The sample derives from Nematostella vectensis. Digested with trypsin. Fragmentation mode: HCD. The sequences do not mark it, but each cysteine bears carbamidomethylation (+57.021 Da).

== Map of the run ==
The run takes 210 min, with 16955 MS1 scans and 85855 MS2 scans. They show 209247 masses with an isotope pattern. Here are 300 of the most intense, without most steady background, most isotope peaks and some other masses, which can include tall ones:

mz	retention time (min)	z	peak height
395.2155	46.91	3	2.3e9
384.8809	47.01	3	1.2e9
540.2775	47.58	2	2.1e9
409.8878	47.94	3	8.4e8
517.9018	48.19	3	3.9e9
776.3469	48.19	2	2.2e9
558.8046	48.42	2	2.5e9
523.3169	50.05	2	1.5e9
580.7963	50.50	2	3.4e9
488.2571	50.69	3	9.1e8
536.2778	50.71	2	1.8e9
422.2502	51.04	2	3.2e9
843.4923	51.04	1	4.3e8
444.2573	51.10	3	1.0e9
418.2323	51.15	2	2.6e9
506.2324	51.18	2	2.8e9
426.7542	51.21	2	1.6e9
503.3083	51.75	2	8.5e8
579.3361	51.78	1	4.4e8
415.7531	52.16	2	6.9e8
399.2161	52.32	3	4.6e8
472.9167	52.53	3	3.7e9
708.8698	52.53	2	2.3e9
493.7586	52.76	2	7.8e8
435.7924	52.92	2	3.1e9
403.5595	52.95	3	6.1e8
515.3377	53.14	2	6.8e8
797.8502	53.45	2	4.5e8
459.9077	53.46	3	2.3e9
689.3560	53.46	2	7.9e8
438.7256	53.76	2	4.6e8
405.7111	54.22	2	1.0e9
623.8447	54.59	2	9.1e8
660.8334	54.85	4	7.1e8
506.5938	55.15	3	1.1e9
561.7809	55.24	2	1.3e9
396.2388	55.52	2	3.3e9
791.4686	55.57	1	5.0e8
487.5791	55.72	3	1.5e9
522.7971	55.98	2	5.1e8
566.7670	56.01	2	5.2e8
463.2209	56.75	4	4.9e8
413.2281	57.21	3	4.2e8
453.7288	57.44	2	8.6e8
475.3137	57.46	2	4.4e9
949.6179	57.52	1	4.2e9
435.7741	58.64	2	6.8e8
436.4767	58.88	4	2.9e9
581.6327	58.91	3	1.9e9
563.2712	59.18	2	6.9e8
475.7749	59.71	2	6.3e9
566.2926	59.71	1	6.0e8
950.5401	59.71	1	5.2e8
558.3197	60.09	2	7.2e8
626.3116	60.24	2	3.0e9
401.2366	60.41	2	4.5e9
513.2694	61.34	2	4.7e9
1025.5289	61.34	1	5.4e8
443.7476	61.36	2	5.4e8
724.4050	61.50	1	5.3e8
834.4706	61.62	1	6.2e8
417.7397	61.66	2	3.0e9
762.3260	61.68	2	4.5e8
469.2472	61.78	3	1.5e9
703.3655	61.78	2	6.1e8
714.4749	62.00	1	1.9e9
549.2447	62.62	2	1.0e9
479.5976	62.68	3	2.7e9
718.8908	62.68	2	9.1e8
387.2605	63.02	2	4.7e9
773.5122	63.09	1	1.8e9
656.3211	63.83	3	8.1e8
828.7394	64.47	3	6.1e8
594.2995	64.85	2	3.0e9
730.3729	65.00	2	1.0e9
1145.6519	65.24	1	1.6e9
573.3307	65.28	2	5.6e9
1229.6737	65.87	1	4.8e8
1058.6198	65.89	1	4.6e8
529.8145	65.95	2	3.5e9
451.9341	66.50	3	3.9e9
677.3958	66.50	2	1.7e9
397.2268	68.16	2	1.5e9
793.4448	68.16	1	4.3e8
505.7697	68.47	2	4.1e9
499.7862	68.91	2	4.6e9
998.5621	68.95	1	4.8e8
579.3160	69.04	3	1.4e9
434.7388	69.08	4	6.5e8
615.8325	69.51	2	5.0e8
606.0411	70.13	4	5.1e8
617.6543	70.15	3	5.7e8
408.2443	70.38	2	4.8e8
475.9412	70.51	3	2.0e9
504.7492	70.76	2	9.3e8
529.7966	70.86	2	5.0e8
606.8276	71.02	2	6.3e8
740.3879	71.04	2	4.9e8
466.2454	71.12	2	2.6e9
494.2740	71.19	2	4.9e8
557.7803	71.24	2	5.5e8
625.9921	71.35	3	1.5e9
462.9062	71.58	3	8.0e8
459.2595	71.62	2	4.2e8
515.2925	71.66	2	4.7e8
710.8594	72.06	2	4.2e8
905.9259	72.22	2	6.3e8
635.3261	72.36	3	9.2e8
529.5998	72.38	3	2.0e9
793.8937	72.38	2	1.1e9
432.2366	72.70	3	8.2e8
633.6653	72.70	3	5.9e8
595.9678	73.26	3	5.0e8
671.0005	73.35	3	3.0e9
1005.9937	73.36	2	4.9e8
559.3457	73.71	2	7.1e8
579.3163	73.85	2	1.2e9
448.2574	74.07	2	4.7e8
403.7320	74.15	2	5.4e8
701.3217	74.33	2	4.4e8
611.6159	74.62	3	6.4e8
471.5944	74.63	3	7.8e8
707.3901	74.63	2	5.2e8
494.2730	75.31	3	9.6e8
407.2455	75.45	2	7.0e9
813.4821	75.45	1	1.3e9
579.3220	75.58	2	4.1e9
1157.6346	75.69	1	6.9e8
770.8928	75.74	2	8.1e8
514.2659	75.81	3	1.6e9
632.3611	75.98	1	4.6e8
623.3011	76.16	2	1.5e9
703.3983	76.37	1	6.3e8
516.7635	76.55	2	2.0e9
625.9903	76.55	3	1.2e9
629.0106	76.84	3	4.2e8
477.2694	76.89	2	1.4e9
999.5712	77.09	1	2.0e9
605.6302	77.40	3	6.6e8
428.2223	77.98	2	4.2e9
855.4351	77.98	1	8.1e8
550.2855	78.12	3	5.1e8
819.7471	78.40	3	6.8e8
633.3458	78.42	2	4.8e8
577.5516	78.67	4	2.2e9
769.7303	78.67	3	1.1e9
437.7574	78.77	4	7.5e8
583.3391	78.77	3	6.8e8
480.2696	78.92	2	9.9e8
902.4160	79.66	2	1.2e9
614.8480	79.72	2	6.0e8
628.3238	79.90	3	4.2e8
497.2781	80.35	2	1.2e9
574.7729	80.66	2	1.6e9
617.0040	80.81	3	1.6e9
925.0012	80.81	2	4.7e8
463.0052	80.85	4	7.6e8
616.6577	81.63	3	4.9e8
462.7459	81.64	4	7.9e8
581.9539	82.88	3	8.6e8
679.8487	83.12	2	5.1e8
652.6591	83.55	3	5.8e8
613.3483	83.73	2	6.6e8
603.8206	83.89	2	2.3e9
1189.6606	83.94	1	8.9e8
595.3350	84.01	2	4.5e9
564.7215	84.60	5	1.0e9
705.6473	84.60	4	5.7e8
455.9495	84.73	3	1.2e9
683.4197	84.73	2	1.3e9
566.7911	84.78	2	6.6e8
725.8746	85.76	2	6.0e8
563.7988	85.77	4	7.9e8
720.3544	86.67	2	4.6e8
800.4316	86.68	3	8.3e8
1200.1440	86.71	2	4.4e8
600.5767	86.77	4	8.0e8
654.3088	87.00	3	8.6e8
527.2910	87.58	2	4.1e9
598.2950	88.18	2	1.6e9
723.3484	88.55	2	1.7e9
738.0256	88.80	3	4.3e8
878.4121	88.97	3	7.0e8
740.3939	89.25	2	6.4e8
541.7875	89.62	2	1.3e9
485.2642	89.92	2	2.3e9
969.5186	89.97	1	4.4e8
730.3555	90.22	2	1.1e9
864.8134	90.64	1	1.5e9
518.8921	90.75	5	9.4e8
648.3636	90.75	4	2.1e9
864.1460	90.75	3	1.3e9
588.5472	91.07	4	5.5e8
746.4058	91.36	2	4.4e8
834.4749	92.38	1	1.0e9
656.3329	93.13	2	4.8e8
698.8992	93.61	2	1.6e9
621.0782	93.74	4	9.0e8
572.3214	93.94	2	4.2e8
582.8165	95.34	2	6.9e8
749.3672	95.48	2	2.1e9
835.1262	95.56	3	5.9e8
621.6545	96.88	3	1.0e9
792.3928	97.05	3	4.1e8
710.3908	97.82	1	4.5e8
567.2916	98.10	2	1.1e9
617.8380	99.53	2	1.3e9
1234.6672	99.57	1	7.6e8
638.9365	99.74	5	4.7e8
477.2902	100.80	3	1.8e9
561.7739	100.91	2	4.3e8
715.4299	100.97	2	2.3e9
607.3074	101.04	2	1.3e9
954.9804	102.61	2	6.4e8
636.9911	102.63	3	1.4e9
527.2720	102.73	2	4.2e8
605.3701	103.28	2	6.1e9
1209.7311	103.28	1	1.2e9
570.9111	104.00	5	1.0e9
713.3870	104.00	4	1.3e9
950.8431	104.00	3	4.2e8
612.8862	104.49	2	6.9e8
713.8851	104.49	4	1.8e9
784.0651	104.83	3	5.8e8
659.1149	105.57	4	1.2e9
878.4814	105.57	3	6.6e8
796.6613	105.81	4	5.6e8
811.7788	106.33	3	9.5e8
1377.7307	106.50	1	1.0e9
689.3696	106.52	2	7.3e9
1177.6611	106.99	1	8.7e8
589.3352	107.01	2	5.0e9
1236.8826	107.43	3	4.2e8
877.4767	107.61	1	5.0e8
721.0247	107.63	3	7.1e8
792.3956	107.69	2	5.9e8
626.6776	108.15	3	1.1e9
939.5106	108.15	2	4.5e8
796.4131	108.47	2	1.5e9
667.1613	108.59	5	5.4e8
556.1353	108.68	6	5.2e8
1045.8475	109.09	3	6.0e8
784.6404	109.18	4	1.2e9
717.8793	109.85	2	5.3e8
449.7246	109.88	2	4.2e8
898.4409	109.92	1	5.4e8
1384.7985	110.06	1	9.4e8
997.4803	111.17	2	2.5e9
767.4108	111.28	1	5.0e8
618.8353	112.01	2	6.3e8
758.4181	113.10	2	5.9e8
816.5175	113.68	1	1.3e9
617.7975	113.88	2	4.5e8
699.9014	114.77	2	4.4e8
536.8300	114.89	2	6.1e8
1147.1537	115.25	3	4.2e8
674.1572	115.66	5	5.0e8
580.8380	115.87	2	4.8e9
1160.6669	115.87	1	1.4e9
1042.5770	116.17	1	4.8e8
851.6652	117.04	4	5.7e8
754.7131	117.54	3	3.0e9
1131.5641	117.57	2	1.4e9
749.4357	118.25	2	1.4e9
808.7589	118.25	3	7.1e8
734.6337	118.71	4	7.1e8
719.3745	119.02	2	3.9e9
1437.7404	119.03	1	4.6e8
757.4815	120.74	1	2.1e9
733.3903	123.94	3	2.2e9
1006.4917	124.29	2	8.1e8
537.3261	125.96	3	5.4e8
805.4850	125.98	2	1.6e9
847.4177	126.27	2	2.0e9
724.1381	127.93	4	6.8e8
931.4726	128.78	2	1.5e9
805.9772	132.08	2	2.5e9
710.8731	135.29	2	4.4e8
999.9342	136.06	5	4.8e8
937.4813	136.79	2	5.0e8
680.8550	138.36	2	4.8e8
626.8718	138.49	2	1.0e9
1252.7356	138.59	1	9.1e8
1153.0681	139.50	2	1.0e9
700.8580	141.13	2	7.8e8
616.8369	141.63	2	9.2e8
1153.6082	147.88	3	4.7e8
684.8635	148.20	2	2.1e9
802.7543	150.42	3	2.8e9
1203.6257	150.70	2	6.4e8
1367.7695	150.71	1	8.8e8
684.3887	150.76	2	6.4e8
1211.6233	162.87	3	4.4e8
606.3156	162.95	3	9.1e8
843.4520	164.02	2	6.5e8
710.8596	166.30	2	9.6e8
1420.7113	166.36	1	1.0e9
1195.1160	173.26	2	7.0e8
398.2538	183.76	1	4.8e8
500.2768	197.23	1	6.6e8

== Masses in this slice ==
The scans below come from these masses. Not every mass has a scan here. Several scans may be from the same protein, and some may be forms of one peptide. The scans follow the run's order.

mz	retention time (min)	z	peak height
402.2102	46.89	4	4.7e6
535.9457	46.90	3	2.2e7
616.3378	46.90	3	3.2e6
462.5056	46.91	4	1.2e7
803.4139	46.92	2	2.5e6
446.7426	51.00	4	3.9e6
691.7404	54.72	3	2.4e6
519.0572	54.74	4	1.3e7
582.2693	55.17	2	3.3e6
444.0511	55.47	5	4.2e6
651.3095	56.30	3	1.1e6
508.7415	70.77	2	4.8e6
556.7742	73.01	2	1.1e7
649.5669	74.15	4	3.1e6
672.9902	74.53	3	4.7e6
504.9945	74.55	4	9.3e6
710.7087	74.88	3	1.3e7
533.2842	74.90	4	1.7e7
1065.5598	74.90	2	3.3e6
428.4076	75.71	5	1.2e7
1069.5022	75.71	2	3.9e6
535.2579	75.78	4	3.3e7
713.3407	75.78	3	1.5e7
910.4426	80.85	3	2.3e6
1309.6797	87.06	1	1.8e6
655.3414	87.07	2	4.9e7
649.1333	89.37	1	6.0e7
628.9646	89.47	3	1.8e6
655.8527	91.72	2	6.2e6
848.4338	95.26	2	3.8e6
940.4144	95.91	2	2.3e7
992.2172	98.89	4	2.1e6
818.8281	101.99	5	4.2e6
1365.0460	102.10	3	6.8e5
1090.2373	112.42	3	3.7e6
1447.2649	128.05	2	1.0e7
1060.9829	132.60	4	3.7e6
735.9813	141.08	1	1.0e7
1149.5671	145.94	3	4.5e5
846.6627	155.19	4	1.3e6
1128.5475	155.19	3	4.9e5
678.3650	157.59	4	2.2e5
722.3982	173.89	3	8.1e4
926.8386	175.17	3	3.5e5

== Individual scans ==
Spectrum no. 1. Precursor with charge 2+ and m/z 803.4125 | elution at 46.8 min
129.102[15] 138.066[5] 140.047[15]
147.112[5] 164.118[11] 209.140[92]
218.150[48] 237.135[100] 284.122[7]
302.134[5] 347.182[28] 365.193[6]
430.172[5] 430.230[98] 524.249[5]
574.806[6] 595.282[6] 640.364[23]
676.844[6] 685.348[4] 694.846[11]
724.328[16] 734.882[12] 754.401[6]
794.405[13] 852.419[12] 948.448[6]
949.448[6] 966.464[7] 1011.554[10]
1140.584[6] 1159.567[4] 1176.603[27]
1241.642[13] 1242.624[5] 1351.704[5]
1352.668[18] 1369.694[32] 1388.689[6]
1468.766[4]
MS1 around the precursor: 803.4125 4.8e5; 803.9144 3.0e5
Peak labels: b2 at 237.135 | y4 at 430.230 | a2 at 209.140 | y2 at 218.150 | y12 at 1369.694 | b3-H2O at 347.182 | b10 at 1176.603 | y6 at 640.364 | y12-NH3 at 1352.668 | b6 at 724.328 | y1-H2O at 129.102 | y11 at 1241.642 | prec-H2O++ at 794.405 | y13++ at 734.882 | b7 at 852.419 | b12++ at 694.846 | y9 at 1011.554 | internal PDA at 284.122 | b8 at 966.464 | b8-NH3 at 949.448 | y10 at 1140.584 | y7 at 754.401 | b3 at 365.193 | b8-H2O at 948.448 | y12-NH3++ at 676.844 | b5 at 595.282 | b12 at 1388.689 | y12-H2O at 1351.704 | y1 at 147.112 | b10-NH3 at 1159.567 | y13 at 1468.766 | y12++ at 685.348
Proposed peptides:
  HVQTEEKNPLPDAK | 99%
From: Thypedin (NEMVEDRAFT_v1g238389, A7RHW3)

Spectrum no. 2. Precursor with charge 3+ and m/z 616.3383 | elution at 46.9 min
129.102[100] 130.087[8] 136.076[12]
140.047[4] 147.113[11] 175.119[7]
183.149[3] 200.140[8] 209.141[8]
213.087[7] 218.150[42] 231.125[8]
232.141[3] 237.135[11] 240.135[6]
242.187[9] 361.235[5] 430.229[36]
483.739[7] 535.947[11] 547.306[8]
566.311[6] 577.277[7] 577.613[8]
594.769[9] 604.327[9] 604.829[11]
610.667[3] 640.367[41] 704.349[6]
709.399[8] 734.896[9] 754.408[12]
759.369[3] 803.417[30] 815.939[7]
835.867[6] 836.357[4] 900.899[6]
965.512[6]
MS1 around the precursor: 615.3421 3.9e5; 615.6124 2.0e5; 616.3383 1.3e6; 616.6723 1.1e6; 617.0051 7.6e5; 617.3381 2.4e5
Against scan 1, the neutral mass is about 241.18 Da heavier. The peaks in common include scan 1's y1, y2, y4, y6, y7 and y13++. Moved by the same mass: that scan's b6 to 965.512 (b8 here).
Peak labels: y1-H2O at 129.102 | y2 at 218.150 | y6 at 640.367 | y4 at 430.229 | y14++ at 803.417 | y7 at 754.408 | y1 at 147.113 | internal HV at 237.135 | y14+++ at 535.947 | b10++ isotope at 604.829 | b10++ at 604.327 | b2 at 242.187 | y13++ at 734.896 | y1-NH3 at 130.087 | b12++ at 709.399 | y2-H2O at 200.140 | internal HV-CO at 209.141 | b9++ at 547.306 | internal PD at 213.087 | b8 at 965.512 | b3-H2O at 361.235 | prec-NH3+++ at 610.667
Proposed peptides:
  LKHVQTEEKNPLPDAK | 99%
From: Thypedin (NEMVEDRAFT_v1g238389, A7RHW3)

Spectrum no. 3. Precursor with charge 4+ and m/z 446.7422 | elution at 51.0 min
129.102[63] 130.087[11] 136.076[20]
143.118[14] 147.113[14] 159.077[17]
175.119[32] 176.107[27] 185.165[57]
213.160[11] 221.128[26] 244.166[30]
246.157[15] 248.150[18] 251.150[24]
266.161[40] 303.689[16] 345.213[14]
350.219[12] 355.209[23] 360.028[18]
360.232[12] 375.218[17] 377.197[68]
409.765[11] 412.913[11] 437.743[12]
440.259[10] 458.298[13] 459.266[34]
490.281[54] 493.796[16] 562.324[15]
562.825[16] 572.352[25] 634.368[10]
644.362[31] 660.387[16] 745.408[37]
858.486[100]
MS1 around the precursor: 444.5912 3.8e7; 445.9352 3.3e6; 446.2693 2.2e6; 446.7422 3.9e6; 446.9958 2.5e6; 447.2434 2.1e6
Peak labels: y4 at 459.266 | y1 at 175.119 | y5 at 572.352 | y6++ at 355.209 | immonium Y at 136.076 | y8++ at 440.259
Proposed peptides:
  QDRDKYVAVHLGQVR | 90%
From: Metalloendopeptidase (NEMVEDRAFT_v1g81511, A7RH19)

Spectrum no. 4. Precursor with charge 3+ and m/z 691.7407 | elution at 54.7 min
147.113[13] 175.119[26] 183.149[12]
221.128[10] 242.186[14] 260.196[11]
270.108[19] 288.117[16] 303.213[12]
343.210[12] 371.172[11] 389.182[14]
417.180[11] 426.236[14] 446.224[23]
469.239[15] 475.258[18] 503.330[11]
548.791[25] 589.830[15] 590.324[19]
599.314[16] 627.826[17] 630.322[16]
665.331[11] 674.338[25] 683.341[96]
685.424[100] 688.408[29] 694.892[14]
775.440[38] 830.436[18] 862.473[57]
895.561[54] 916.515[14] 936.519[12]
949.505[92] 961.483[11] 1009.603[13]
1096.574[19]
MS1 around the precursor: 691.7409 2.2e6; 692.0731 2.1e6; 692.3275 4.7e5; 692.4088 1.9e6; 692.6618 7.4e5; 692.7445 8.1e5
Peak labels: y7 at 685.424 | y9 at 895.561 | b5-NH3 at 590.324 | internal EKNP at 469.239 | b10++ at 589.830 | b2 at 242.186 | y17++ at 916.515 | internal PSAAV at 426.236 | b12++ at 694.892 | y10 at 1009.603 | y1 at 147.113 | b8 at 936.519 | y2 at 260.196
Proposed peptides:
  LKHVETVEKNPLPSAAVLK | 90%
From: Thypedin (NEMVEDRAFT_v1g238389, A7RHW3)

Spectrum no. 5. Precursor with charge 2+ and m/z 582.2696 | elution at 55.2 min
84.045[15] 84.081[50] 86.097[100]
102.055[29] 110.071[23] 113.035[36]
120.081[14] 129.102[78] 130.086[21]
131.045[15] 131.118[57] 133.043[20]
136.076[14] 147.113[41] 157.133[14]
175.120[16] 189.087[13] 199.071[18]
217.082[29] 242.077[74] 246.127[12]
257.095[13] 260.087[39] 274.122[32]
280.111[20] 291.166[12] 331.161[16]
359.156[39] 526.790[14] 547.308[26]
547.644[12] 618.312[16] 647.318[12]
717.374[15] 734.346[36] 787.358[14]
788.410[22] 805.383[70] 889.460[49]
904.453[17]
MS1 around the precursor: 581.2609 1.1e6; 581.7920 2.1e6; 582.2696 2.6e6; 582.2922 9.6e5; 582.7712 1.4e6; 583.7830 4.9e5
Peak labels: y1-H2O at 129.102 | b2-H2O at 242.077 | y7 at 805.383 | immonium K-NH3 at 84.081 | y1 at 147.113 | b3 at 359.156 | b2 at 260.087 | y6 at 734.346 | immonium E at 102.055 | immonium H at 110.071 | y1-NH3 at 130.086 | y8 at 904.453 | a3 at 331.161 | b1 at 131.045 | immonium E-H2O at 84.045 | immonium F at 120.081 | y5 at 647.318
Proposed peptides:
  (carb)-SEVASFDHTK | 90%
From: Thypedin (NEMVEDRAFT_v1g238389, A7RHW3)

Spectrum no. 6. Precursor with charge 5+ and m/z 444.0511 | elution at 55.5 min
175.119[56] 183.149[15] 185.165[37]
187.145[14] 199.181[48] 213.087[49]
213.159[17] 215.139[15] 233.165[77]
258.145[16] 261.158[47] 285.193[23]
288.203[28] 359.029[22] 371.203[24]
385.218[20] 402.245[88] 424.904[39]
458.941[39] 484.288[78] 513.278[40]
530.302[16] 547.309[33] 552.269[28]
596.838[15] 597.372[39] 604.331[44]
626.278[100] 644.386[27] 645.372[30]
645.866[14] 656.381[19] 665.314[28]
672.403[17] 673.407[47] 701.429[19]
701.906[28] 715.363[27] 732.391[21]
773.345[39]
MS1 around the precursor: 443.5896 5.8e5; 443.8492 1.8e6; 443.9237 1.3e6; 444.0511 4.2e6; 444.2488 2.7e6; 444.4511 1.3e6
Peak labels: y3 at 402.245 | y1 at 175.119 | y4-NH3 at 513.278 | b12++ at 701.906 | y2 at 288.203 | y3-NH3 at 385.218 | y4 at 530.302 | b10++ at 596.838
Proposed peptides:
  LKHVETLEKNPLPDAQNIR with an M+1 precursor | 90%
From: Thypedin (NEMVEDRAFT_v1g238389, A7RHW3)

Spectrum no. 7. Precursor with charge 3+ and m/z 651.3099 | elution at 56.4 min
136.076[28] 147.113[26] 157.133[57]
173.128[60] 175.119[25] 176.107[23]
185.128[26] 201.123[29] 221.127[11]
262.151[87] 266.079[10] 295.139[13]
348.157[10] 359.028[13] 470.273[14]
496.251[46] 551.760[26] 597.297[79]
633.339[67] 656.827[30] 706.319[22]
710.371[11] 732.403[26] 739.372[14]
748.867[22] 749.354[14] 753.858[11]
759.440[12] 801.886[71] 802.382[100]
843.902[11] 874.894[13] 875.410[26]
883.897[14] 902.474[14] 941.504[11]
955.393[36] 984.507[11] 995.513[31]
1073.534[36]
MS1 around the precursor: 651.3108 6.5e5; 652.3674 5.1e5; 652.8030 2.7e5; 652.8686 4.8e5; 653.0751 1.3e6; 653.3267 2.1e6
Peak labels: y14++ isotope at 802.382 | y2 at 262.151 | y14++ at 801.886 | a2 at 173.128 | b2 at 201.123 | y15++ at 875.410 | y1 at 175.119 | b3 at 348.157
Proposed peptides:
  SIM(ox)PSQEDIKEEAVDSR with an M+2 precursor | 55%
From: Thypedin (NEMVEDRAFT_v1g238389, A7RHW3), if the peptide is right

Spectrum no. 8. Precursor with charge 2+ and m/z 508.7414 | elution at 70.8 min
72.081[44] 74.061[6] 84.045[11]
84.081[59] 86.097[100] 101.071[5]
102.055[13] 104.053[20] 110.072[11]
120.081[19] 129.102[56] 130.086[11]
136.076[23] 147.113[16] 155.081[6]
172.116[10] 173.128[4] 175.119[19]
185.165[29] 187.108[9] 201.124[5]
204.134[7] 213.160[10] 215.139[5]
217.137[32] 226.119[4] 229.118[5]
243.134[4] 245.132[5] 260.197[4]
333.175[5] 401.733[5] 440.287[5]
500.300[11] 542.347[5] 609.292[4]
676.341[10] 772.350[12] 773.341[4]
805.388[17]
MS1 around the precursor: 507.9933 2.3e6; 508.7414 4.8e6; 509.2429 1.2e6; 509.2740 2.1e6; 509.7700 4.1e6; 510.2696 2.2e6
Peak labels: immonium L/I at 86.097 | immonium K-NH3 at 84.081 | y1-H2O at 129.102 | a2 at 217.137 | immonium Y at 136.076 | immonium M at 104.053 | immonium F at 120.081 | y1 at 147.113 | immonium E at 102.055 | y6 at 772.350 | y1-NH3 at 130.086 | immonium E-H2O at 84.045 | y3 at 333.175 | b2 at 245.132 | y5 at 609.292
Proposed peptides:
  MLYFEGEK | 95%
From: 26S proteasome non-ATPase regulatory subunit 8 (NEMVEDRAFT_v1g190193, A7SIL7)

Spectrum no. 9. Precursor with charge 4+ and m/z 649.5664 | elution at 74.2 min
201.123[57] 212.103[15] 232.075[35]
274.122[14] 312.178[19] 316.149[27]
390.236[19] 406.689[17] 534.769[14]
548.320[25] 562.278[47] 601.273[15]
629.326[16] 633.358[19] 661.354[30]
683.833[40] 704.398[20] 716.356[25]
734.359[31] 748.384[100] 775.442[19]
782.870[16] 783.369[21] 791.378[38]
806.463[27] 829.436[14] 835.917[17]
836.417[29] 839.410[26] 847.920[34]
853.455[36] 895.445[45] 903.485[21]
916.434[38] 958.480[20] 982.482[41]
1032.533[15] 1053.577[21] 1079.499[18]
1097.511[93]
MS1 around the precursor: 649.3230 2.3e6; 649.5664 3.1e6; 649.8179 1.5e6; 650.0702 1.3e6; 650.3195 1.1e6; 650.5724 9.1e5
Peak labels: y12++ at 683.833 | y14++ at 791.378 | b2 at 232.075 | y15++ at 847.920 | y13++ at 734.359 | y15-NH3++ at 839.410 | y14-NH3++ isotope at 783.369 | y8 at 903.485 | y6 at 704.398 | y5 at 633.358 | y2 at 312.178 | y14-NH3++ at 782.870 | y9 at 1032.533 | b6 at 601.273
Proposed peptides:
  ACVNGVQTALNTGNYEQAAAHIHR | 99%
From: Conserved oligomeric Golgi complex subunit 4 (NEMVEDRAFT_v1g161387, A7RPW3)

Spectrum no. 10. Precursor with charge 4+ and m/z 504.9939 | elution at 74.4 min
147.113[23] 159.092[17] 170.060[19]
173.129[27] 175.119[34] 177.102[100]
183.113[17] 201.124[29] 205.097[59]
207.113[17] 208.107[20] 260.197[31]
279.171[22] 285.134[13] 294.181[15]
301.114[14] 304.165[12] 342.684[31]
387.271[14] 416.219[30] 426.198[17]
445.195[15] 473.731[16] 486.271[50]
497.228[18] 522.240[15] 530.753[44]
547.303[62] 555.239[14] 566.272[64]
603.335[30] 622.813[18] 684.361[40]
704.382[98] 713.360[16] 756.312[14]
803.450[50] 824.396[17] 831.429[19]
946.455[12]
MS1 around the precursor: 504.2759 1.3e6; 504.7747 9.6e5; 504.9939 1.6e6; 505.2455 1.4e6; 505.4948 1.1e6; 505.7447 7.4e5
Peak labels: y9++ at 566.272 | y4 at 547.303 | y8++ at 530.753 | y5 at 684.361 | y1 at 175.119 | y5++ at 342.684 | y6++ at 416.219 | y6 at 831.429 | y10++ at 622.813 | b4-NH3 at 426.198 | y7++ at 473.731 | y8-NH3++ at 522.240 | b5-NH3 at 555.239 | internal ANN(deam) at 301.114 | y3 at 387.271 | b7-NH3 at 756.312 | y7 at 946.455
Proposed peptides:
  QAKDESNLANN(deam)FHCLVR | 98%
From: Uncharacterized protein (NEMVEDRAFT_v1g233699, A7SXL2)

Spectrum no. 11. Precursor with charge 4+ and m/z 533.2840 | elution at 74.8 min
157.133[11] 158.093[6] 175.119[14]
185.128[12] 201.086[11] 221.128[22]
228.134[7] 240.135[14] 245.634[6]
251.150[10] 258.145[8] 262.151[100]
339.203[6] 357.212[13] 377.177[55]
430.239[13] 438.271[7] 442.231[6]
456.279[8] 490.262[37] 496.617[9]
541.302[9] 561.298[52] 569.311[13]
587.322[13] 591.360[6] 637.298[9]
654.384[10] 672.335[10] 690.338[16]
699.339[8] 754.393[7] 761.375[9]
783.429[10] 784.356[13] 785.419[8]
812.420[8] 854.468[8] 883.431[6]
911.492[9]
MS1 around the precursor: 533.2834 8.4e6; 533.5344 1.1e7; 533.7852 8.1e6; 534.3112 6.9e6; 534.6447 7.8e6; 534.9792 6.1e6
Peak labels: y2 at 262.151 | y3 at 377.177 | y5 at 561.298 | y4 at 490.262 | y6 at 690.338 | y1 at 175.119 | b2-H2O at 240.135 | b5 at 587.322 | b5-H2O at 569.311 | b3 at 357.212 | internal AI at 185.128 | internal EA at 201.086 | internal AI-CO at 157.133 | y6-H2O at 672.335 | internal PTKDVI at 654.384 | y7 at 761.375 | b2 at 258.145 | b15-NH3++ at 812.420 | b4 at 456.279 | b7 at 785.419 | b4-H2O at 438.271 | y1-NH3 at 158.093 | y4++ at 245.634 | internal PTKD at 442.231 | b3-H2O at 339.203
Proposed peptides:
  EKVVMPTKDVIEAEAIDSR | 99%
From: Thypedin (NEMVEDRAFT_v1g238389, A7RHW3)

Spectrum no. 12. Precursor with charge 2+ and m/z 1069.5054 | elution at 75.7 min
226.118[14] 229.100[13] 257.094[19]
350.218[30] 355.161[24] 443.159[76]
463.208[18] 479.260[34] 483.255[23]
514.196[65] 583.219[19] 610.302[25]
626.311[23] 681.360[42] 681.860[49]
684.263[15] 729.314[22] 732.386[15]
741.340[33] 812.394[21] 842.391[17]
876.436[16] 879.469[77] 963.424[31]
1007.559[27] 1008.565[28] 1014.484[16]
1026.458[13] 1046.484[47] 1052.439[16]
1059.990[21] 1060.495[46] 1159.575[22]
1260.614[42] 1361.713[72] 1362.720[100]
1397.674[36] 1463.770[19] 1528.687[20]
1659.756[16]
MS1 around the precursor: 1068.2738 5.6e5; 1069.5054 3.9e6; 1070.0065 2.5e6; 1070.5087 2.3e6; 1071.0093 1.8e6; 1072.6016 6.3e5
Peak labels: y8 at 1046.484 | prec-H2O++ at 1060.495 | y10 at 1260.614 | y11 at 1397.674 | b4 at 479.260 | b6 at 741.340 | y15++ at 963.424 | b3 at 350.218 | b5 at 610.302 | y9 at 1159.575 | y5 at 729.314 | y3 at 463.208 | y6 at 842.391 | y13 at 1659.756
Proposed peptides:
  VLHEMMHTLGFLHEQCR | 99%
From: Metalloendopeptidase (NEMVEDRAFT_v1g81511, A7RH19)

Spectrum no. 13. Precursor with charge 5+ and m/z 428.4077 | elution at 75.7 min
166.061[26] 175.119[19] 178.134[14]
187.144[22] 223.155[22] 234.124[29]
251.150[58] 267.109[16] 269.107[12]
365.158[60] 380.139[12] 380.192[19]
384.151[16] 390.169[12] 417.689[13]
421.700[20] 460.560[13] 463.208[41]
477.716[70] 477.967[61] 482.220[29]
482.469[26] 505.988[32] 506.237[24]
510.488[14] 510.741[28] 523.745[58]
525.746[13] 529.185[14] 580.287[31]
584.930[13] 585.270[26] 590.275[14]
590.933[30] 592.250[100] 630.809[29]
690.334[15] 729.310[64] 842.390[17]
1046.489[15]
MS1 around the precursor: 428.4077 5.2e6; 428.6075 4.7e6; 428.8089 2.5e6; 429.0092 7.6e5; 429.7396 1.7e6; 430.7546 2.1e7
Same neutral mass as scan 12, at another charge and at about the same time. The peaks in common include that scan's y3, y5, y6 and y8.
Peak labels: y4 at 592.250 | y5 at 729.310 | y5++ at 365.158 | internal LH at 251.150 | y8++ at 523.745 | y3 at 463.208 | y9++ at 580.287 | y10++ at 630.809 | internal LH-CO at 223.155 | y6++ at 421.700 | y1 at 175.119 | internal LHE at 380.192 | y6 at 842.390 | internal HE at 267.109 | y8 at 1046.489 | y11-H2O++ at 690.334 | internal MH at 269.107
Proposed peptides:
  VLHEMMHTLGFLHEQCR | 99%
From: Metalloendopeptidase (NEMVEDRAFT_v1g81511, A7RH19)

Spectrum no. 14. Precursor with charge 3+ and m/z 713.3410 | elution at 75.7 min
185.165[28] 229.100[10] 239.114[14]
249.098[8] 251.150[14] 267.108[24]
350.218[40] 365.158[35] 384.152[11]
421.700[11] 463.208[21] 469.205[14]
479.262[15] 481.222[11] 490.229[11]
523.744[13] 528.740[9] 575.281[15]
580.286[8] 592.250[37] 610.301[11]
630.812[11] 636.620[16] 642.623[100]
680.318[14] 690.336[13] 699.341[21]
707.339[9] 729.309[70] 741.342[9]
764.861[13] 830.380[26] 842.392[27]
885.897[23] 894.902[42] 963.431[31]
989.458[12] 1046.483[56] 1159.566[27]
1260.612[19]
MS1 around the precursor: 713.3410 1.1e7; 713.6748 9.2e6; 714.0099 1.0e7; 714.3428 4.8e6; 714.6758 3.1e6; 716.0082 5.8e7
Same neutral mass as scan 13, in a different charge state and at about the same time. The peaks in common include scan 13's y5, y5++, y6, y6++, y8, y8++, y9++ and y10++.
Peak labels: y15+++ at 642.623 | y5 at 729.309 | y8 at 1046.483 | y14++ at 894.902 | b3 at 350.218 | y4 at 592.250 | y5++ at 365.158 | y15++ at 963.431 | a2 at 185.165 | y9 at 1159.566 | y6 at 842.392 | y13++ at 830.380 | internal HE at 267.108 | y14-H2O++ at 885.897 | y3 at 463.208 | y11++ at 699.341 | y10 at 1260.612 | b4 at 479.262 | b10++ at 575.281 | y16+++ at 680.318 | internal LH at 251.150 | internal HT at 239.114 | y11-H2O++ at 690.336 | y12++ at 764.861 | y8++ at 523.744 | y7 at 989.458 | b8-H2O++ at 481.222 | y6++ at 421.700 | b8++ at 490.229 | y10++ at 630.812 | b5 at 610.301 | b6 at 741.342 | prec-H2O+++ at 707.339 | internal HE-H2O at 249.098 | y9++ at 580.286
Proposed peptides:
  VLHEMMHTLGFLHEQCR | 99%
From: Metalloendopeptidase (NEMVEDRAFT_v1g81511, A7RH19)

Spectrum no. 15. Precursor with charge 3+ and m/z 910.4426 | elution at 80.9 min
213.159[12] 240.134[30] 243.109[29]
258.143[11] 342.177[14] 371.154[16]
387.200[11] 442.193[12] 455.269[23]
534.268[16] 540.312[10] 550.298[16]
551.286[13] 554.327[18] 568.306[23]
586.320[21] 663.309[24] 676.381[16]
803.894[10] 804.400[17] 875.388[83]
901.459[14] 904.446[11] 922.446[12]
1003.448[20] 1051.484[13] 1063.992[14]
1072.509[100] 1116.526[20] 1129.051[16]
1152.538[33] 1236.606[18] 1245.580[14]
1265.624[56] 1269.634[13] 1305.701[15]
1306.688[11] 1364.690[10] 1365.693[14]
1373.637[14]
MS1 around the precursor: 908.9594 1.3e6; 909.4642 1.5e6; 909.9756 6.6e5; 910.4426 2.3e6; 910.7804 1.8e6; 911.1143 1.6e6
Peak labels: y18++ at 1072.509 | y7 at 875.388 | b2-H2O at 240.134 | y5 at 663.309 | b5-H2O at 568.306 | b5 at 586.320 | y8 at 1003.448 | y9 at 1116.526 | y21++ at 1236.606 | y19++ at 1129.051 | y4 at 534.268 | y18-NH3++ at 1063.992 | y10 at 1245.580 | y11 at 1373.637 | prec-H2O+++ at 904.446 | y3 at 387.200 | b2 at 258.143
Proposed peptides:
  EKNTLPSDETIKQELQPDEFPDR | 99%
From: Thypedin (NEMVEDRAFT_v1g238389, A7RHW3)

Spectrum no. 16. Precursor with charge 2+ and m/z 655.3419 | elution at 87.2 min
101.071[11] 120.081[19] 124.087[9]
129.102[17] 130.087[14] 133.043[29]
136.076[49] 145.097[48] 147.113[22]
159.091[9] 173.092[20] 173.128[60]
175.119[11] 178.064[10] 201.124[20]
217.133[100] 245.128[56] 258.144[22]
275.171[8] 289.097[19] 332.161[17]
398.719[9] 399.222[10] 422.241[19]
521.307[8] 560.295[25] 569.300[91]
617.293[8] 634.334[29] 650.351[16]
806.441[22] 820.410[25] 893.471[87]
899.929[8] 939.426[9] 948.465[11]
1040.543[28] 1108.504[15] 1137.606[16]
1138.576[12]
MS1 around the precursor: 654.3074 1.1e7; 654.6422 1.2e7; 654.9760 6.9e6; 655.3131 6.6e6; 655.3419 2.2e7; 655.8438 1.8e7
Peak labels: internal PF-CO at 217.133 | y10++ at 569.300 | y8 at 893.471 | internal PF at 245.128 | a2 at 145.097 | y9 at 1040.543 | y10-H2O++ at 560.295 | y7 at 806.441 | y2-NH3 at 258.144 | y1 at 147.113 | b2 at 173.092 | y3 at 422.241 | immonium F at 120.081 | y1-H2O at 129.102 | internal PFS at 332.161 | y10 at 1137.606 | y5 at 650.351 | y1-NH3 at 130.087 | immonium Q at 101.071 | y2 at 275.171 | internal PFSGVE at 617.293 | y4 at 521.307
Proposed peptides:
  TAPFSGVEVFQK | 99%
From: Thypedin (NEMVEDRAFT_v1g238389, A7RHW3)

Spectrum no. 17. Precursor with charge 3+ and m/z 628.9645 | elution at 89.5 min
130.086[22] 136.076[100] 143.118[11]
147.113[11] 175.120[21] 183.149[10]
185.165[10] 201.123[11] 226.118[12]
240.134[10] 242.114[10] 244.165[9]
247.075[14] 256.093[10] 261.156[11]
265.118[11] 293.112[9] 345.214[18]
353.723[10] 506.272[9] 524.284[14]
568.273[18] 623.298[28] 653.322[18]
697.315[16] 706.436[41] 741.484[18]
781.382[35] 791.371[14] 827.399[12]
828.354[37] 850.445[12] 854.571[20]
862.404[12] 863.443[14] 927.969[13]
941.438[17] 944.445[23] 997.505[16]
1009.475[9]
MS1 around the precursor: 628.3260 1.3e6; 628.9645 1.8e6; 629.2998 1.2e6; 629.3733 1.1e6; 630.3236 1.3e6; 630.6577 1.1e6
Peak labels: immonium Y at 136.076 | y7 at 828.354 | b7 at 781.382 | b8 at 944.445 | y1-NH3 at 130.086 | b6 at 653.322 | y5 at 568.273 | y8 at 941.438 | y6 at 697.315 | b5 at 524.284 | y1 at 147.113 | internal SL at 201.123 | y2 at 261.156 | b5-H2O at 506.272
Proposed peptides:
  HSVSLEQYLMEGSYNK | 99%
From: 26S proteasome non-ATPase regulatory subunit 8 (NEMVEDRAFT_v1g190193, A7SIL7)

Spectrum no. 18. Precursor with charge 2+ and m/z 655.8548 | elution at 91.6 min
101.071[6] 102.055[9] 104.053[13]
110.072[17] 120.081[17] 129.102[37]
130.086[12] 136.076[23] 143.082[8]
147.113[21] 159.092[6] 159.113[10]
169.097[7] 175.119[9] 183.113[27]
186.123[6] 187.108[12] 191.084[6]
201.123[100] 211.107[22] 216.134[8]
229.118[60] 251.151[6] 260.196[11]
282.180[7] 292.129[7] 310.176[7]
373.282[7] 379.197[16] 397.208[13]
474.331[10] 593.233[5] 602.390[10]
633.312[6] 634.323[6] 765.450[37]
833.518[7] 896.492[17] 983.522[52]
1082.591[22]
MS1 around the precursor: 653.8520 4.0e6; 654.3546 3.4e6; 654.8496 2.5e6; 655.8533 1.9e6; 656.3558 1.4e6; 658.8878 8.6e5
Peak labels: a2 at 201.123 | b2 at 229.118 | y8 at 983.522 | y1-H2O at 129.102 | y6 at 765.450 | immonium Y at 136.076 | b2-H2O at 211.107 | y9 at 1082.591 | y1 at 147.113 | y7 at 896.492 | immonium M at 104.053 | b4-H2O at 397.208 | y1-NH3 at 130.086 | internal VS at 187.108 | y2 at 260.196 | y5 at 602.390 | internal VS-CO at 159.113 | y4 at 474.331 | a1 at 102.055 | internal VS-H2O at 169.097 | y3 at 373.282 | b3-H2O at 310.176 | internal YQ at 292.129 | immonium Q at 101.071
Proposed peptides:
  EVVSMYQTLIK | 99%
From: 26S proteasome non-ATPase regulatory subunit 8 (NEMVEDRAFT_v1g190193, A7SIL7)

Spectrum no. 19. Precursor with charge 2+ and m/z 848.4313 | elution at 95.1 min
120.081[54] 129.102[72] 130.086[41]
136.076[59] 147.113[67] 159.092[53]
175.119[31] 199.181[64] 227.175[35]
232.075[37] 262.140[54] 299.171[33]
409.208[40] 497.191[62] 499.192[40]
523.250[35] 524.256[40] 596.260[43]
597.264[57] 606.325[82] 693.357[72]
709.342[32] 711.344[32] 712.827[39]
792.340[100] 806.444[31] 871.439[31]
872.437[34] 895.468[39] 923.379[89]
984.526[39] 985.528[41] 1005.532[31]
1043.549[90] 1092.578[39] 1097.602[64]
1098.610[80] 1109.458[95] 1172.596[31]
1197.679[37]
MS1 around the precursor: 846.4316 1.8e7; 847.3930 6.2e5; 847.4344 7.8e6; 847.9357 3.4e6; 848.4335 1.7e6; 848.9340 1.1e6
Peak labels: y5 at 606.325 | y1-H2O at 129.102 | y6 at 693.357 | y1 at 147.113 | a2 at 199.181 | immonium Y at 136.076 | immonium F at 120.081 | y1-NH3 at 130.086 | y10 at 1092.578 | b2 at 227.175 | y7 at 806.444 | y9 at 1005.532
Proposed peptides:
  ILDDFSAQISPAQYK | 99%
From: Synaptobrevin homolog YKT6 (NEMVEDRAFT_v1g236106, A7SYX4)

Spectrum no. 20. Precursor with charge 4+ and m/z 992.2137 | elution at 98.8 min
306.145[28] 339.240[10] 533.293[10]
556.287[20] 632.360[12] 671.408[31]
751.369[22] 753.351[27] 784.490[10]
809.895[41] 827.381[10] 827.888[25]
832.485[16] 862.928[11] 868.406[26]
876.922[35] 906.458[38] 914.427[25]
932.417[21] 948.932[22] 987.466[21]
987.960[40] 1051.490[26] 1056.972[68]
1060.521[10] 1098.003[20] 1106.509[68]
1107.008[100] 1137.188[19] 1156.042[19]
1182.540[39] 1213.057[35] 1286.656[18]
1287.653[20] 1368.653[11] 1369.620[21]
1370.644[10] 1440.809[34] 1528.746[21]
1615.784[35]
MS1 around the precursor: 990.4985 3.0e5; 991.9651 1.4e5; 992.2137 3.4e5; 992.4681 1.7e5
Peak labels: b19-H2O++ at 1107.008 | y18++ at 1056.972 | y19++ at 1106.509 | y14++ at 809.895 | y10 at 1182.540 | b15++ at 876.922 | y21++ at 1213.057 | b3 at 306.145 | y13++ at 753.351 | b15-NH3++ at 868.406 | y9 at 1051.490 | y8 at 914.427 | b14++ isotope at 827.888 | y16++ at 948.932 | y7 at 751.369 | b8 at 932.417 | prec-NH3++++ at 987.466 | y19-NH3++ at 1098.003 | b5 at 556.287 | y20++ at 1156.042 | y12 at 1368.653 | b14++ at 827.381 | b9 at 1060.521
Proposed peptides:
  TGFIHNFDKYSTQNVVSEYDLHSVMHYSNNAFAK with an M+2 precursor | 90%
From: Metalloendopeptidase (NEMVEDRAFT_v1g81511, A7RH19)

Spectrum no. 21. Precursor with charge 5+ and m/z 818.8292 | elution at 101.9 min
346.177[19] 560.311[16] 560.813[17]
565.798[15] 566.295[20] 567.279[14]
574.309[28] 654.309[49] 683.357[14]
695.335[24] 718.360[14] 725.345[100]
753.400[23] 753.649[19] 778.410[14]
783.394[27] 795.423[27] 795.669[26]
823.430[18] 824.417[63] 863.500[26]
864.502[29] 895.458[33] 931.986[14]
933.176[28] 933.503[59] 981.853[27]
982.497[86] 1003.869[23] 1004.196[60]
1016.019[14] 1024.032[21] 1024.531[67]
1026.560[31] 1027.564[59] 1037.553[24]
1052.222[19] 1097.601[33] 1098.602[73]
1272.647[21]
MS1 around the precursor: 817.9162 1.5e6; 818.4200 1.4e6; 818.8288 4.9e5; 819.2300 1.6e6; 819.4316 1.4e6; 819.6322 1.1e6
Peak labels: y7 at 725.345 | y10 at 982.497 | y8 at 824.417 | b27+++ isotope at 1004.196 | b19-H2O++ at 1027.564 | b25+++ isotope at 933.503 | y6 at 654.309 | y9 at 895.458 | b10++ at 574.309 | b25+++ at 933.176 | y28+++ at 981.853 | b6 at 695.335 | y15++ at 753.400 | b27+++ at 1003.869 | b5 at 566.295 | b7 at 823.430 | b10-NH3++ at 565.798 | y5 at 567.279 | b15-NH3++ at 778.410
Proposed peptides:
  HVETVEKNPLPSAAVLKEEMRPEVLPDVSAVASFDASK | 90%
From: Thypedin (NEMVEDRAFT_v1g238389, A7RHW3)

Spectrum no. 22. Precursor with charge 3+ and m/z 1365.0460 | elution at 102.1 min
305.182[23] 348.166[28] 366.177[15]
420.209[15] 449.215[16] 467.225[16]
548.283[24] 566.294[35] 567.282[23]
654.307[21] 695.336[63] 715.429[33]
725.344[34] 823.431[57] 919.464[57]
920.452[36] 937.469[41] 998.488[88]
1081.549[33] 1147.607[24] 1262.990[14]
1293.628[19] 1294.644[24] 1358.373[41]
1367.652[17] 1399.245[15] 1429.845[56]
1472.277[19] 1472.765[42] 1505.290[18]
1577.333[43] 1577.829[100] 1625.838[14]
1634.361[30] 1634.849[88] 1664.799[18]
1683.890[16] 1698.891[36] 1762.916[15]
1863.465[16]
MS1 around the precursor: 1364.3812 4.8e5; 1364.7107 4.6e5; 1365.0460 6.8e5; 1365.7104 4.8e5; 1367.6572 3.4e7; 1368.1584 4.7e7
Peak labels: y30++ isotope at 1577.829 | y16 at 1634.849 | b6 at 695.336 | b8-H2O at 919.464 | b7 at 823.431 | y30++ at 1577.333 | prec-NH3+++ at 1358.373 | b8 at 937.469 | b8-NH3 at 920.452 | b5 at 566.294 | y7 at 725.344 | y11 at 1081.549 | y31++ at 1634.361 | b6++ at 348.166 | b10 at 1147.607 | b5-H2O at 548.283 | y5 at 567.282 | y3 at 305.182 | y6 at 654.307 | y13 at 1293.628 | y28++ at 1472.277 | b27++ at 1505.290 | b4-H2O at 449.215 | b4 at 467.225 | y33++ at 1762.916 | y4 at 420.209 | b25++ at 1399.245 | b3 at 366.177 | y31-NH3++ at 1625.838
Proposed peptides:
  HVETVEKNPLPSAAVLKEEMRPEVLPDVSAVASFDASK with an M+3 precursor | 90%
From: Thypedin (NEMVEDRAFT_v1g238389, A7RHW3)

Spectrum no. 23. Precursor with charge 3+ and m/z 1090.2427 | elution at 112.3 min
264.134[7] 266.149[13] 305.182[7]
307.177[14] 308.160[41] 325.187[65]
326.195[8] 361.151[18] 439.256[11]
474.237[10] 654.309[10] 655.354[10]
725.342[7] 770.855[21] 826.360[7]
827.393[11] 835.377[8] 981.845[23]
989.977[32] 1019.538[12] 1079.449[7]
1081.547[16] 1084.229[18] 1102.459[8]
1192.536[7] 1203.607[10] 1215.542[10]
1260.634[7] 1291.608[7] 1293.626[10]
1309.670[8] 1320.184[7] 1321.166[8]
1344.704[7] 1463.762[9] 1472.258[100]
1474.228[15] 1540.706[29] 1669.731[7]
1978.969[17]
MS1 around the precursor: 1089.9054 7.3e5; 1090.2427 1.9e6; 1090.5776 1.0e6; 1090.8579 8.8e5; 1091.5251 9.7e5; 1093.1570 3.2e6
Peak labels: y28++ at 1472.258 | b3 at 325.187 | b3-NH3 at 308.160 | y28+++ at 981.845 | prec-NH3+++ at 1084.229 | y11 at 1081.547 | b3-H2O at 307.177 | y29+++ at 1019.538 | internal PEVL at 439.256 | y13 at 1293.626 | y6 at 654.309 | y28-NH3++ at 1463.762 | y7 at 725.342 | y25++ at 1344.704 | y3 at 305.182
Proposed peptides:
  NPLPSAAVLKEEMRPEVLPDVSAVASFDASK with an M+1 precursor | 60%
From: Thypedin (NEMVEDRAFT_v1g238389, A7RHW3), if the peptide is right

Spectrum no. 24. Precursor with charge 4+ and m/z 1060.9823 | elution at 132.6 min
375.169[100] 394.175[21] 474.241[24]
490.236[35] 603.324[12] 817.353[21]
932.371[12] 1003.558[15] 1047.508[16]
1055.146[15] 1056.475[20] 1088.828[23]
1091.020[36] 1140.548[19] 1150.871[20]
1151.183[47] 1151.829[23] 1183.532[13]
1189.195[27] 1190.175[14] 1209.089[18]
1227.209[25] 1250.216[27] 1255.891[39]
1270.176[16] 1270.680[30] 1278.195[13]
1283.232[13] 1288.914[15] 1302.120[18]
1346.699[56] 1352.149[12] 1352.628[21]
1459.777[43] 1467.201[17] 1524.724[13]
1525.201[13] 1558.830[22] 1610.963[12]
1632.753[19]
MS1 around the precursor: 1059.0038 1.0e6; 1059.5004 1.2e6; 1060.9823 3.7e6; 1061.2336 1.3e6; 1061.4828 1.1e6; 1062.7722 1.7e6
Peak labels: b3 at 375.169 | y32+++ at 1255.891 | y18++ at 1091.020 | b4 at 474.241 | y28+++ at 1088.828 | y3 at 394.175 | y6 at 817.353 | y29+++ at 1150.871 | y28++ at 1632.753 | y19++ at 1140.548 | y20++ at 1209.089 | y25++ at 1467.201 | y17++ at 1047.508 | y27+++ at 1055.146 | y33+++ at 1288.914 | y26++ at 1524.724 | y7 at 932.371 | y23++ at 1352.149
Proposed peptides:
  TCIVSNNWTDDTETGQHVSGLSLIRPYFDDFFESCK with an M+2 precursor | 70%
  TCIVSN(deam)NWTDDTETGQHVSGLSLIRPYFDDFFESCK with an M+1 precursor | 10%
  TCIVSNN(deam)WTDDTETGQHVSGLSLIRPYFDDFFESCK with an M+1 precursor | 5%
Either deamidation, or the instrument picked a heavier isotope.
From: AB hydrolase-1 domain-containing protein (NEMVEDRAFT_v1g237970, A7RFZ6)

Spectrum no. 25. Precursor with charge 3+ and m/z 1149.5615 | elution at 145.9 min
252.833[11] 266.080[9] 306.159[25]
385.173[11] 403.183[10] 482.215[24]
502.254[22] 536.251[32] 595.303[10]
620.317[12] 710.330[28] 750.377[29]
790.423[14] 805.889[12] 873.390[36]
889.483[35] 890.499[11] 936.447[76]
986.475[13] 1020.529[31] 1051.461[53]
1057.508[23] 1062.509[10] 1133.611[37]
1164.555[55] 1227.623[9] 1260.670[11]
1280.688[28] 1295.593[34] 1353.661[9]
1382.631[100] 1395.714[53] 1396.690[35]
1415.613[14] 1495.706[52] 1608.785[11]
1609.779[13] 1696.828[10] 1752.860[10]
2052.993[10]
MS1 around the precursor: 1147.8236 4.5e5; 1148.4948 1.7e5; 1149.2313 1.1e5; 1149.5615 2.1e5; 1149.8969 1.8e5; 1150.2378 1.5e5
Peak labels: y12 at 1382.631 | y8 at 936.447 | y10 at 1164.555 | y9 at 1051.461 | b13 at 1395.714 | y13 at 1495.706 | b11 at 1133.611 | b9 at 889.483 | y11 at 1295.593 | y4 at 536.251 | b10 at 1020.529 | y6 at 750.377 | b12 at 1280.688 | y2 at 306.159 | b10-NH3++ at 502.254 | b8 at 790.423 | y14 isotope at 1609.779 | b6 at 620.317 | y14 at 1608.785 | y16 at 1752.860
Proposed peptides:
  GLPSHQAVVMLFDPSN(deam)GSLISMLDGETITEMR | 70%
  GLPSHQAVVMLFDPSNGSLISMLDGETITEMR with an M+1 precursor | 15%
Either deamidation, or the instrument picked a heavier isotope.
From: Ketimine reductase mu-crystallin (NEMVEDRAFT_v1g194939, A7SZA6)

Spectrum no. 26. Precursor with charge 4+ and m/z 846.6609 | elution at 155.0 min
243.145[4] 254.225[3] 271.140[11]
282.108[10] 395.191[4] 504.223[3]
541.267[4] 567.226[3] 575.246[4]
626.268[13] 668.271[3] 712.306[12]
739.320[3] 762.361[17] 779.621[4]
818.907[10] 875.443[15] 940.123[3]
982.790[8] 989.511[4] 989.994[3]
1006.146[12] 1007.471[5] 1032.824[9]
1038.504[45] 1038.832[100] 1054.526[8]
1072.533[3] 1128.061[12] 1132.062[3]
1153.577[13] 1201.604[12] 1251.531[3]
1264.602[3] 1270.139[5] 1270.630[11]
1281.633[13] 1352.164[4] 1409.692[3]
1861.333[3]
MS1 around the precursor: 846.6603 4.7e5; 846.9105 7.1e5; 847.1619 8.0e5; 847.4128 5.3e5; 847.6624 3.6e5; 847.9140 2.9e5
Peak labels: y26+++ isotope at 1038.832 | y26+++ at 1038.504 | y13++ at 762.361 | y15++ at 875.443 | y20++ at 1201.604 | internal PAENYH at 712.306 | y19++ at 1128.061 | y25+++ at 1006.146 | b3 at 271.140 | y21++ isotope at 1270.630 | y14++ at 818.907 | y18++ at 1054.526 | y21++ at 1270.139 | a3 at 243.145 | internal PAENY at 575.246 | y4 at 567.226 | y6 at 739.320 | y5 at 668.271
Proposed peptides:
  GNVPAENYHFFMNILLGTLRDEIATCMEK | 90%
From: 26S proteasome non-ATPase regulatory subunit 8 (NEMVEDRAFT_v1g190193, A7SIL7)

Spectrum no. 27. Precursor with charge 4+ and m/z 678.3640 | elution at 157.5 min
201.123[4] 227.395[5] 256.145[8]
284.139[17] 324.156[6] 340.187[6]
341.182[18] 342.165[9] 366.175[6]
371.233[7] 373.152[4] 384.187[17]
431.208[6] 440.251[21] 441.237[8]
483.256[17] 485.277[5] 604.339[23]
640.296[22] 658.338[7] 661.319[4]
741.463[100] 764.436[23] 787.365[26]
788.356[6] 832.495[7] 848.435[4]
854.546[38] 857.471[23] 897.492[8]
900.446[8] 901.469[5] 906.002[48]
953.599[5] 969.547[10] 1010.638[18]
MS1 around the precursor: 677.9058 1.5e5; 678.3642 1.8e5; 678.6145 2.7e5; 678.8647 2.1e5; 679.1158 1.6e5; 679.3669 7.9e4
Peak labels: y16++ at 906.002 | b7 at 787.365 | y14++ at 764.436 | y16+++ at 604.339 | y15++ at 857.471 | b6 at 640.296 | y9 at 969.547 | y16-NH3++ at 897.492 | b8 at 900.446 | y8 at 832.495 | internal PWFLN at 658.338 | internal PIE at 340.187 | internal PWF at 431.208 | y9++ at 485.277
Proposed peptides:
  QGDPIEFLPWFLNALHTALNGTKK | 90%
From: Ubiquitin carboxyl-terminal hydrolase 39 (NEMVEDRAFT_v1g93567, A7RU34)

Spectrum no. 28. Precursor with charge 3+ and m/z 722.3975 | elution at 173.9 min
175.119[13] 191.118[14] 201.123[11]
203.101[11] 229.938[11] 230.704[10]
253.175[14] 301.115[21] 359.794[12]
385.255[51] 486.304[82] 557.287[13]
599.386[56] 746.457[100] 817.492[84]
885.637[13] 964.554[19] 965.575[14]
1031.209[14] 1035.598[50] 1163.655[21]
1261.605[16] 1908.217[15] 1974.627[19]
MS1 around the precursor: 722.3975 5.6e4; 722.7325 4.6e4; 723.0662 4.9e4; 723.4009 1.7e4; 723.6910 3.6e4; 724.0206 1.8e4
Peak labels: y6 at 746.457 | y7 at 817.492 | y4 at 486.304 | y5 at 599.386 | y3 at 385.255 | y9 at 1035.598 | y10 at 1163.655 | b3 at 301.115 | y8 at 964.554 | y1 at 175.119
Proposed peptides:
  ANDYLNVVLQAFAFITPIR | 99%
From: Ubiquitin carboxyl-terminal hydrolase 39 (NEMVEDRAFT_v1g93567, A7RU34)

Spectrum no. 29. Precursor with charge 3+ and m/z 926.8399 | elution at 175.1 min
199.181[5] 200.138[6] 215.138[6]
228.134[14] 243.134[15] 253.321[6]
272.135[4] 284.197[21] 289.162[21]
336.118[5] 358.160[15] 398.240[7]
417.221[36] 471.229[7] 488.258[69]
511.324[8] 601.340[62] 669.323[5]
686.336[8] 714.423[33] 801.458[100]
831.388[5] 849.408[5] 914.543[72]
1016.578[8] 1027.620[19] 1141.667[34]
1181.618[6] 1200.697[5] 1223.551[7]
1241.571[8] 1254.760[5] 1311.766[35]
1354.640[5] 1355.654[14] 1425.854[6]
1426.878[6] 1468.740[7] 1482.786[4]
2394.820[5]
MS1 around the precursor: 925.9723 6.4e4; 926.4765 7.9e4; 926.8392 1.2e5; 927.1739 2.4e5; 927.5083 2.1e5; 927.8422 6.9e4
Peak labels: y7 at 801.458 | y8 at 914.543 | y4 at 488.258 | y5 at 601.340 | y3 at 417.221 | y12 at 1311.766 | y10 at 1141.667 | y6 at 714.423 | y2 at 289.162 | b3 at 284.197 | y9 at 1027.620 | internal LED at 358.160 | internal LE at 243.134 | internal LN at 228.134 | b7 at 686.336 | b11 at 1241.571 | internal LGLN at 398.240 | y4-NH3 at 471.229 | b11-H2O at 1223.551 | internal LN-CO at 200.138 | internal LE-CO at 215.138 | b8-H2O at 831.388 | b8 at 849.408 | y11 at 1254.760 | b12 at 1354.640 | y2-NH3 at 272.135
Proposed peptides:
  GILEDSAYTYQLLGLNLLSLLAQNR | 99%
From: 26S proteasome non-ATPase regulatory subunit 8 (NEMVEDRAFT_v1g190193, A7SIL7)

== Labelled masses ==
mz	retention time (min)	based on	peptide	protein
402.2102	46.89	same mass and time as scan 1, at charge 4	HVQTEEKNPLPDAK	Thypedin (A7RHW3)
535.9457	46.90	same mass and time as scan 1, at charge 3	HVQTEEKNPLPDAK	Thypedin (A7RHW3)
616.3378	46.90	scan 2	LKHVQTEEKNPLPDAK	Thypedin (A7RHW3)
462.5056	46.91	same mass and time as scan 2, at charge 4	LKHVQTEEKNPLPDAK	Thypedin (A7RHW3)
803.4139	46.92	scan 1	HVQTEEKNPLPDAK	Thypedin (A7RHW3)
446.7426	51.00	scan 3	QDRDKYVAVHLGQVR	Metalloendopeptidase (A7RH19)
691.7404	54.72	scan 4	LKHVETVEKNPLPSAAVLK	Thypedin (A7RHW3)
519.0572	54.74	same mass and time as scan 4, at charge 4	LKHVETVEKNPLPSAAVLK	Thypedin (A7RHW3)
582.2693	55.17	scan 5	(carb)-SEVASFDHTK	Thypedin (A7RHW3)
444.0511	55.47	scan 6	LKHVETLEKNPLPDAQNIR with an M+1 precursor	Thypedin (A7RHW3)
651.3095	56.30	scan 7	SIM(ox)PSQEDIKEEAVDSR with an M+2 precursor (uncertain)	Thypedin (A7RHW3), if the peptide is right
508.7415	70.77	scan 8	MLYFEGEK	26S proteasome non-ATPase regulatory subunit 8 (A7SIL7)
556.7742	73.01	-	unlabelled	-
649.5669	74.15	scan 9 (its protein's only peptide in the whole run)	ACVNGVQTALNTGNYEQAAAHIHR	Conserved oligomeric Golgi complex subunit 4 (A7RPW3) (rests on one peptide)
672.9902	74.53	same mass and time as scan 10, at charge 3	QAKDESNLANN(deam)FHCLVR	Uncharacterized protein (A7SXL2)
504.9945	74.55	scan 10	QAKDESNLANN(deam)FHCLVR	Uncharacterized protein (A7SXL2)
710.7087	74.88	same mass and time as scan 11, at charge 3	EKVVMPTKDVIEAEAIDSR	Thypedin (A7RHW3)
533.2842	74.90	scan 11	EKVVMPTKDVIEAEAIDSR	Thypedin (A7RHW3)
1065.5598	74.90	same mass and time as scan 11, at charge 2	EKVVMPTKDVIEAEAIDSR	Thypedin (A7RHW3)
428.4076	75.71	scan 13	VLHEMMHTLGFLHEQCR	Metalloendopeptidase (A7RH19)
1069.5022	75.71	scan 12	VLHEMMHTLGFLHEQCR	Metalloendopeptidase (A7RH19)
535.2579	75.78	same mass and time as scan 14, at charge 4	VLHEMMHTLGFLHEQCR	Metalloendopeptidase (A7RH19)
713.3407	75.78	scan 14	VLHEMMHTLGFLHEQCR	Metalloendopeptidase (A7RH19)
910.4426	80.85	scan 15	EKNTLPSDETIKQELQPDEFPDR	Thypedin (A7RHW3)
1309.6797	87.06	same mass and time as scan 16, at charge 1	TAPFSGVEVFQK	Thypedin (A7RHW3)
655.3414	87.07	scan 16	TAPFSGVEVFQK	Thypedin (A7RHW3)
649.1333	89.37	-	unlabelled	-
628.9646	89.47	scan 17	HSVSLEQYLMEGSYNK	26S proteasome non-ATPase regulatory subunit 8 (A7SIL7)
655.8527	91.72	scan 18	EVVSMYQTLIK	26S proteasome non-ATPase regulatory subunit 8 (A7SIL7)
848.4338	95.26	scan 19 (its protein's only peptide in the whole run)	ILDDFSAQISPAQYK	Synaptobrevin homolog YKT6 (A7SYX4) (rests on one peptide)
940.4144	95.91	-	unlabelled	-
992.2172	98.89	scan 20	TGFIHNFDKYSTQNVVSEYDLHSVMHYSNNAFAK with an M+2 precursor	Metalloendopeptidase (A7RH19)
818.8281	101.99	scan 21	HVETVEKNPLPSAAVLKEEMRPEVLPDVSAVASFDASK	Thypedin (A7RHW3)
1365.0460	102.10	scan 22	HVETVEKNPLPSAAVLKEEMRPEVLPDVSAVASFDASK with an M+3 precursor	Thypedin (A7RHW3)
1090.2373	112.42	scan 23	NPLPSAAVLKEEMRPEVLPDVSAVASFDASK with an M+1 precursor (uncertain)	Thypedin (A7RHW3), if the peptide is right
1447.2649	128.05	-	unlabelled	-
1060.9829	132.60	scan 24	TCIVSNNWTDDTETGQHVSGLSLIRPYFDDFFESCK with an M+2 precursor (uncertain)	AB hydrolase-1 domain-containing protein (A7RFZ6)
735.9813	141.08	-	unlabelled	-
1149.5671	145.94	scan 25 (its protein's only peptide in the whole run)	GLPSHQAVVMLFDPSN(deam)GSLISMLDGETITEMR (uncertain)	Ketimine reductase mu-crystallin (A7SZA6) (rests on one peptide)
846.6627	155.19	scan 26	GNVPAENYHFFMNILLGTLRDEIATCMEK	26S proteasome non-ATPase regulatory subunit 8 (A7SIL7)
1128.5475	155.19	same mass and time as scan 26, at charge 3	GNVPAENYHFFMNILLGTLRDEIATCMEK	26S proteasome non-ATPase regulatory subunit 8 (A7SIL7)
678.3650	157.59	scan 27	QGDPIEFLPWFLNALHTALNGTKK	Ubiquitin carboxyl-terminal hydrolase 39 (A7RU34)
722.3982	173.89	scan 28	ANDYLNVVLQAFAFITPIR	Ubiquitin carboxyl-terminal hydrolase 39 (A7RU34)
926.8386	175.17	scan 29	GILEDSAYTYQLLGLNLLSLLAQNR	26S proteasome non-ATPase regulatory subunit 8 (A7SIL7)

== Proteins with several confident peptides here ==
- Scans 1, 2, 4, 5, 6, 11, 15, 16, 21 and 22: 9 peptides of Thypedin (NEMVEDRAFT_v1g238389, A7RHW3). These scans cover residues 27-49, 83-94, 97-115, 144-162, 203-212, 249-288 and 325-340 of its 348 residues. Scans 7 and 23 may belong here too.
- Scans 3, 12, 13, 14 and 20: 3 peptides of Metalloendopeptidase (NEMVEDRAFT_v1g81511, A7RH19). These scans cover residues 67-132 of its 169 residues.
- Scans 8, 17, 18, 26 and 29: 5 peptides of 26S proteasome non-ATPase regulatory subunit 8 (NEMVEDRAFT_v1g190193, A7SIL7). These scans cover residues 8-18, 98-122, 146-161, 167-195 and 208-215 of its 267 residues.
- Scans 27 and 28: 2 peptides of Ubiquitin carboxyl-terminal hydrolase 39 (NEMVEDRAFT_v1g93567, A7RU34). These scans cover residues 143-161 and 227-250 of its 470 residues.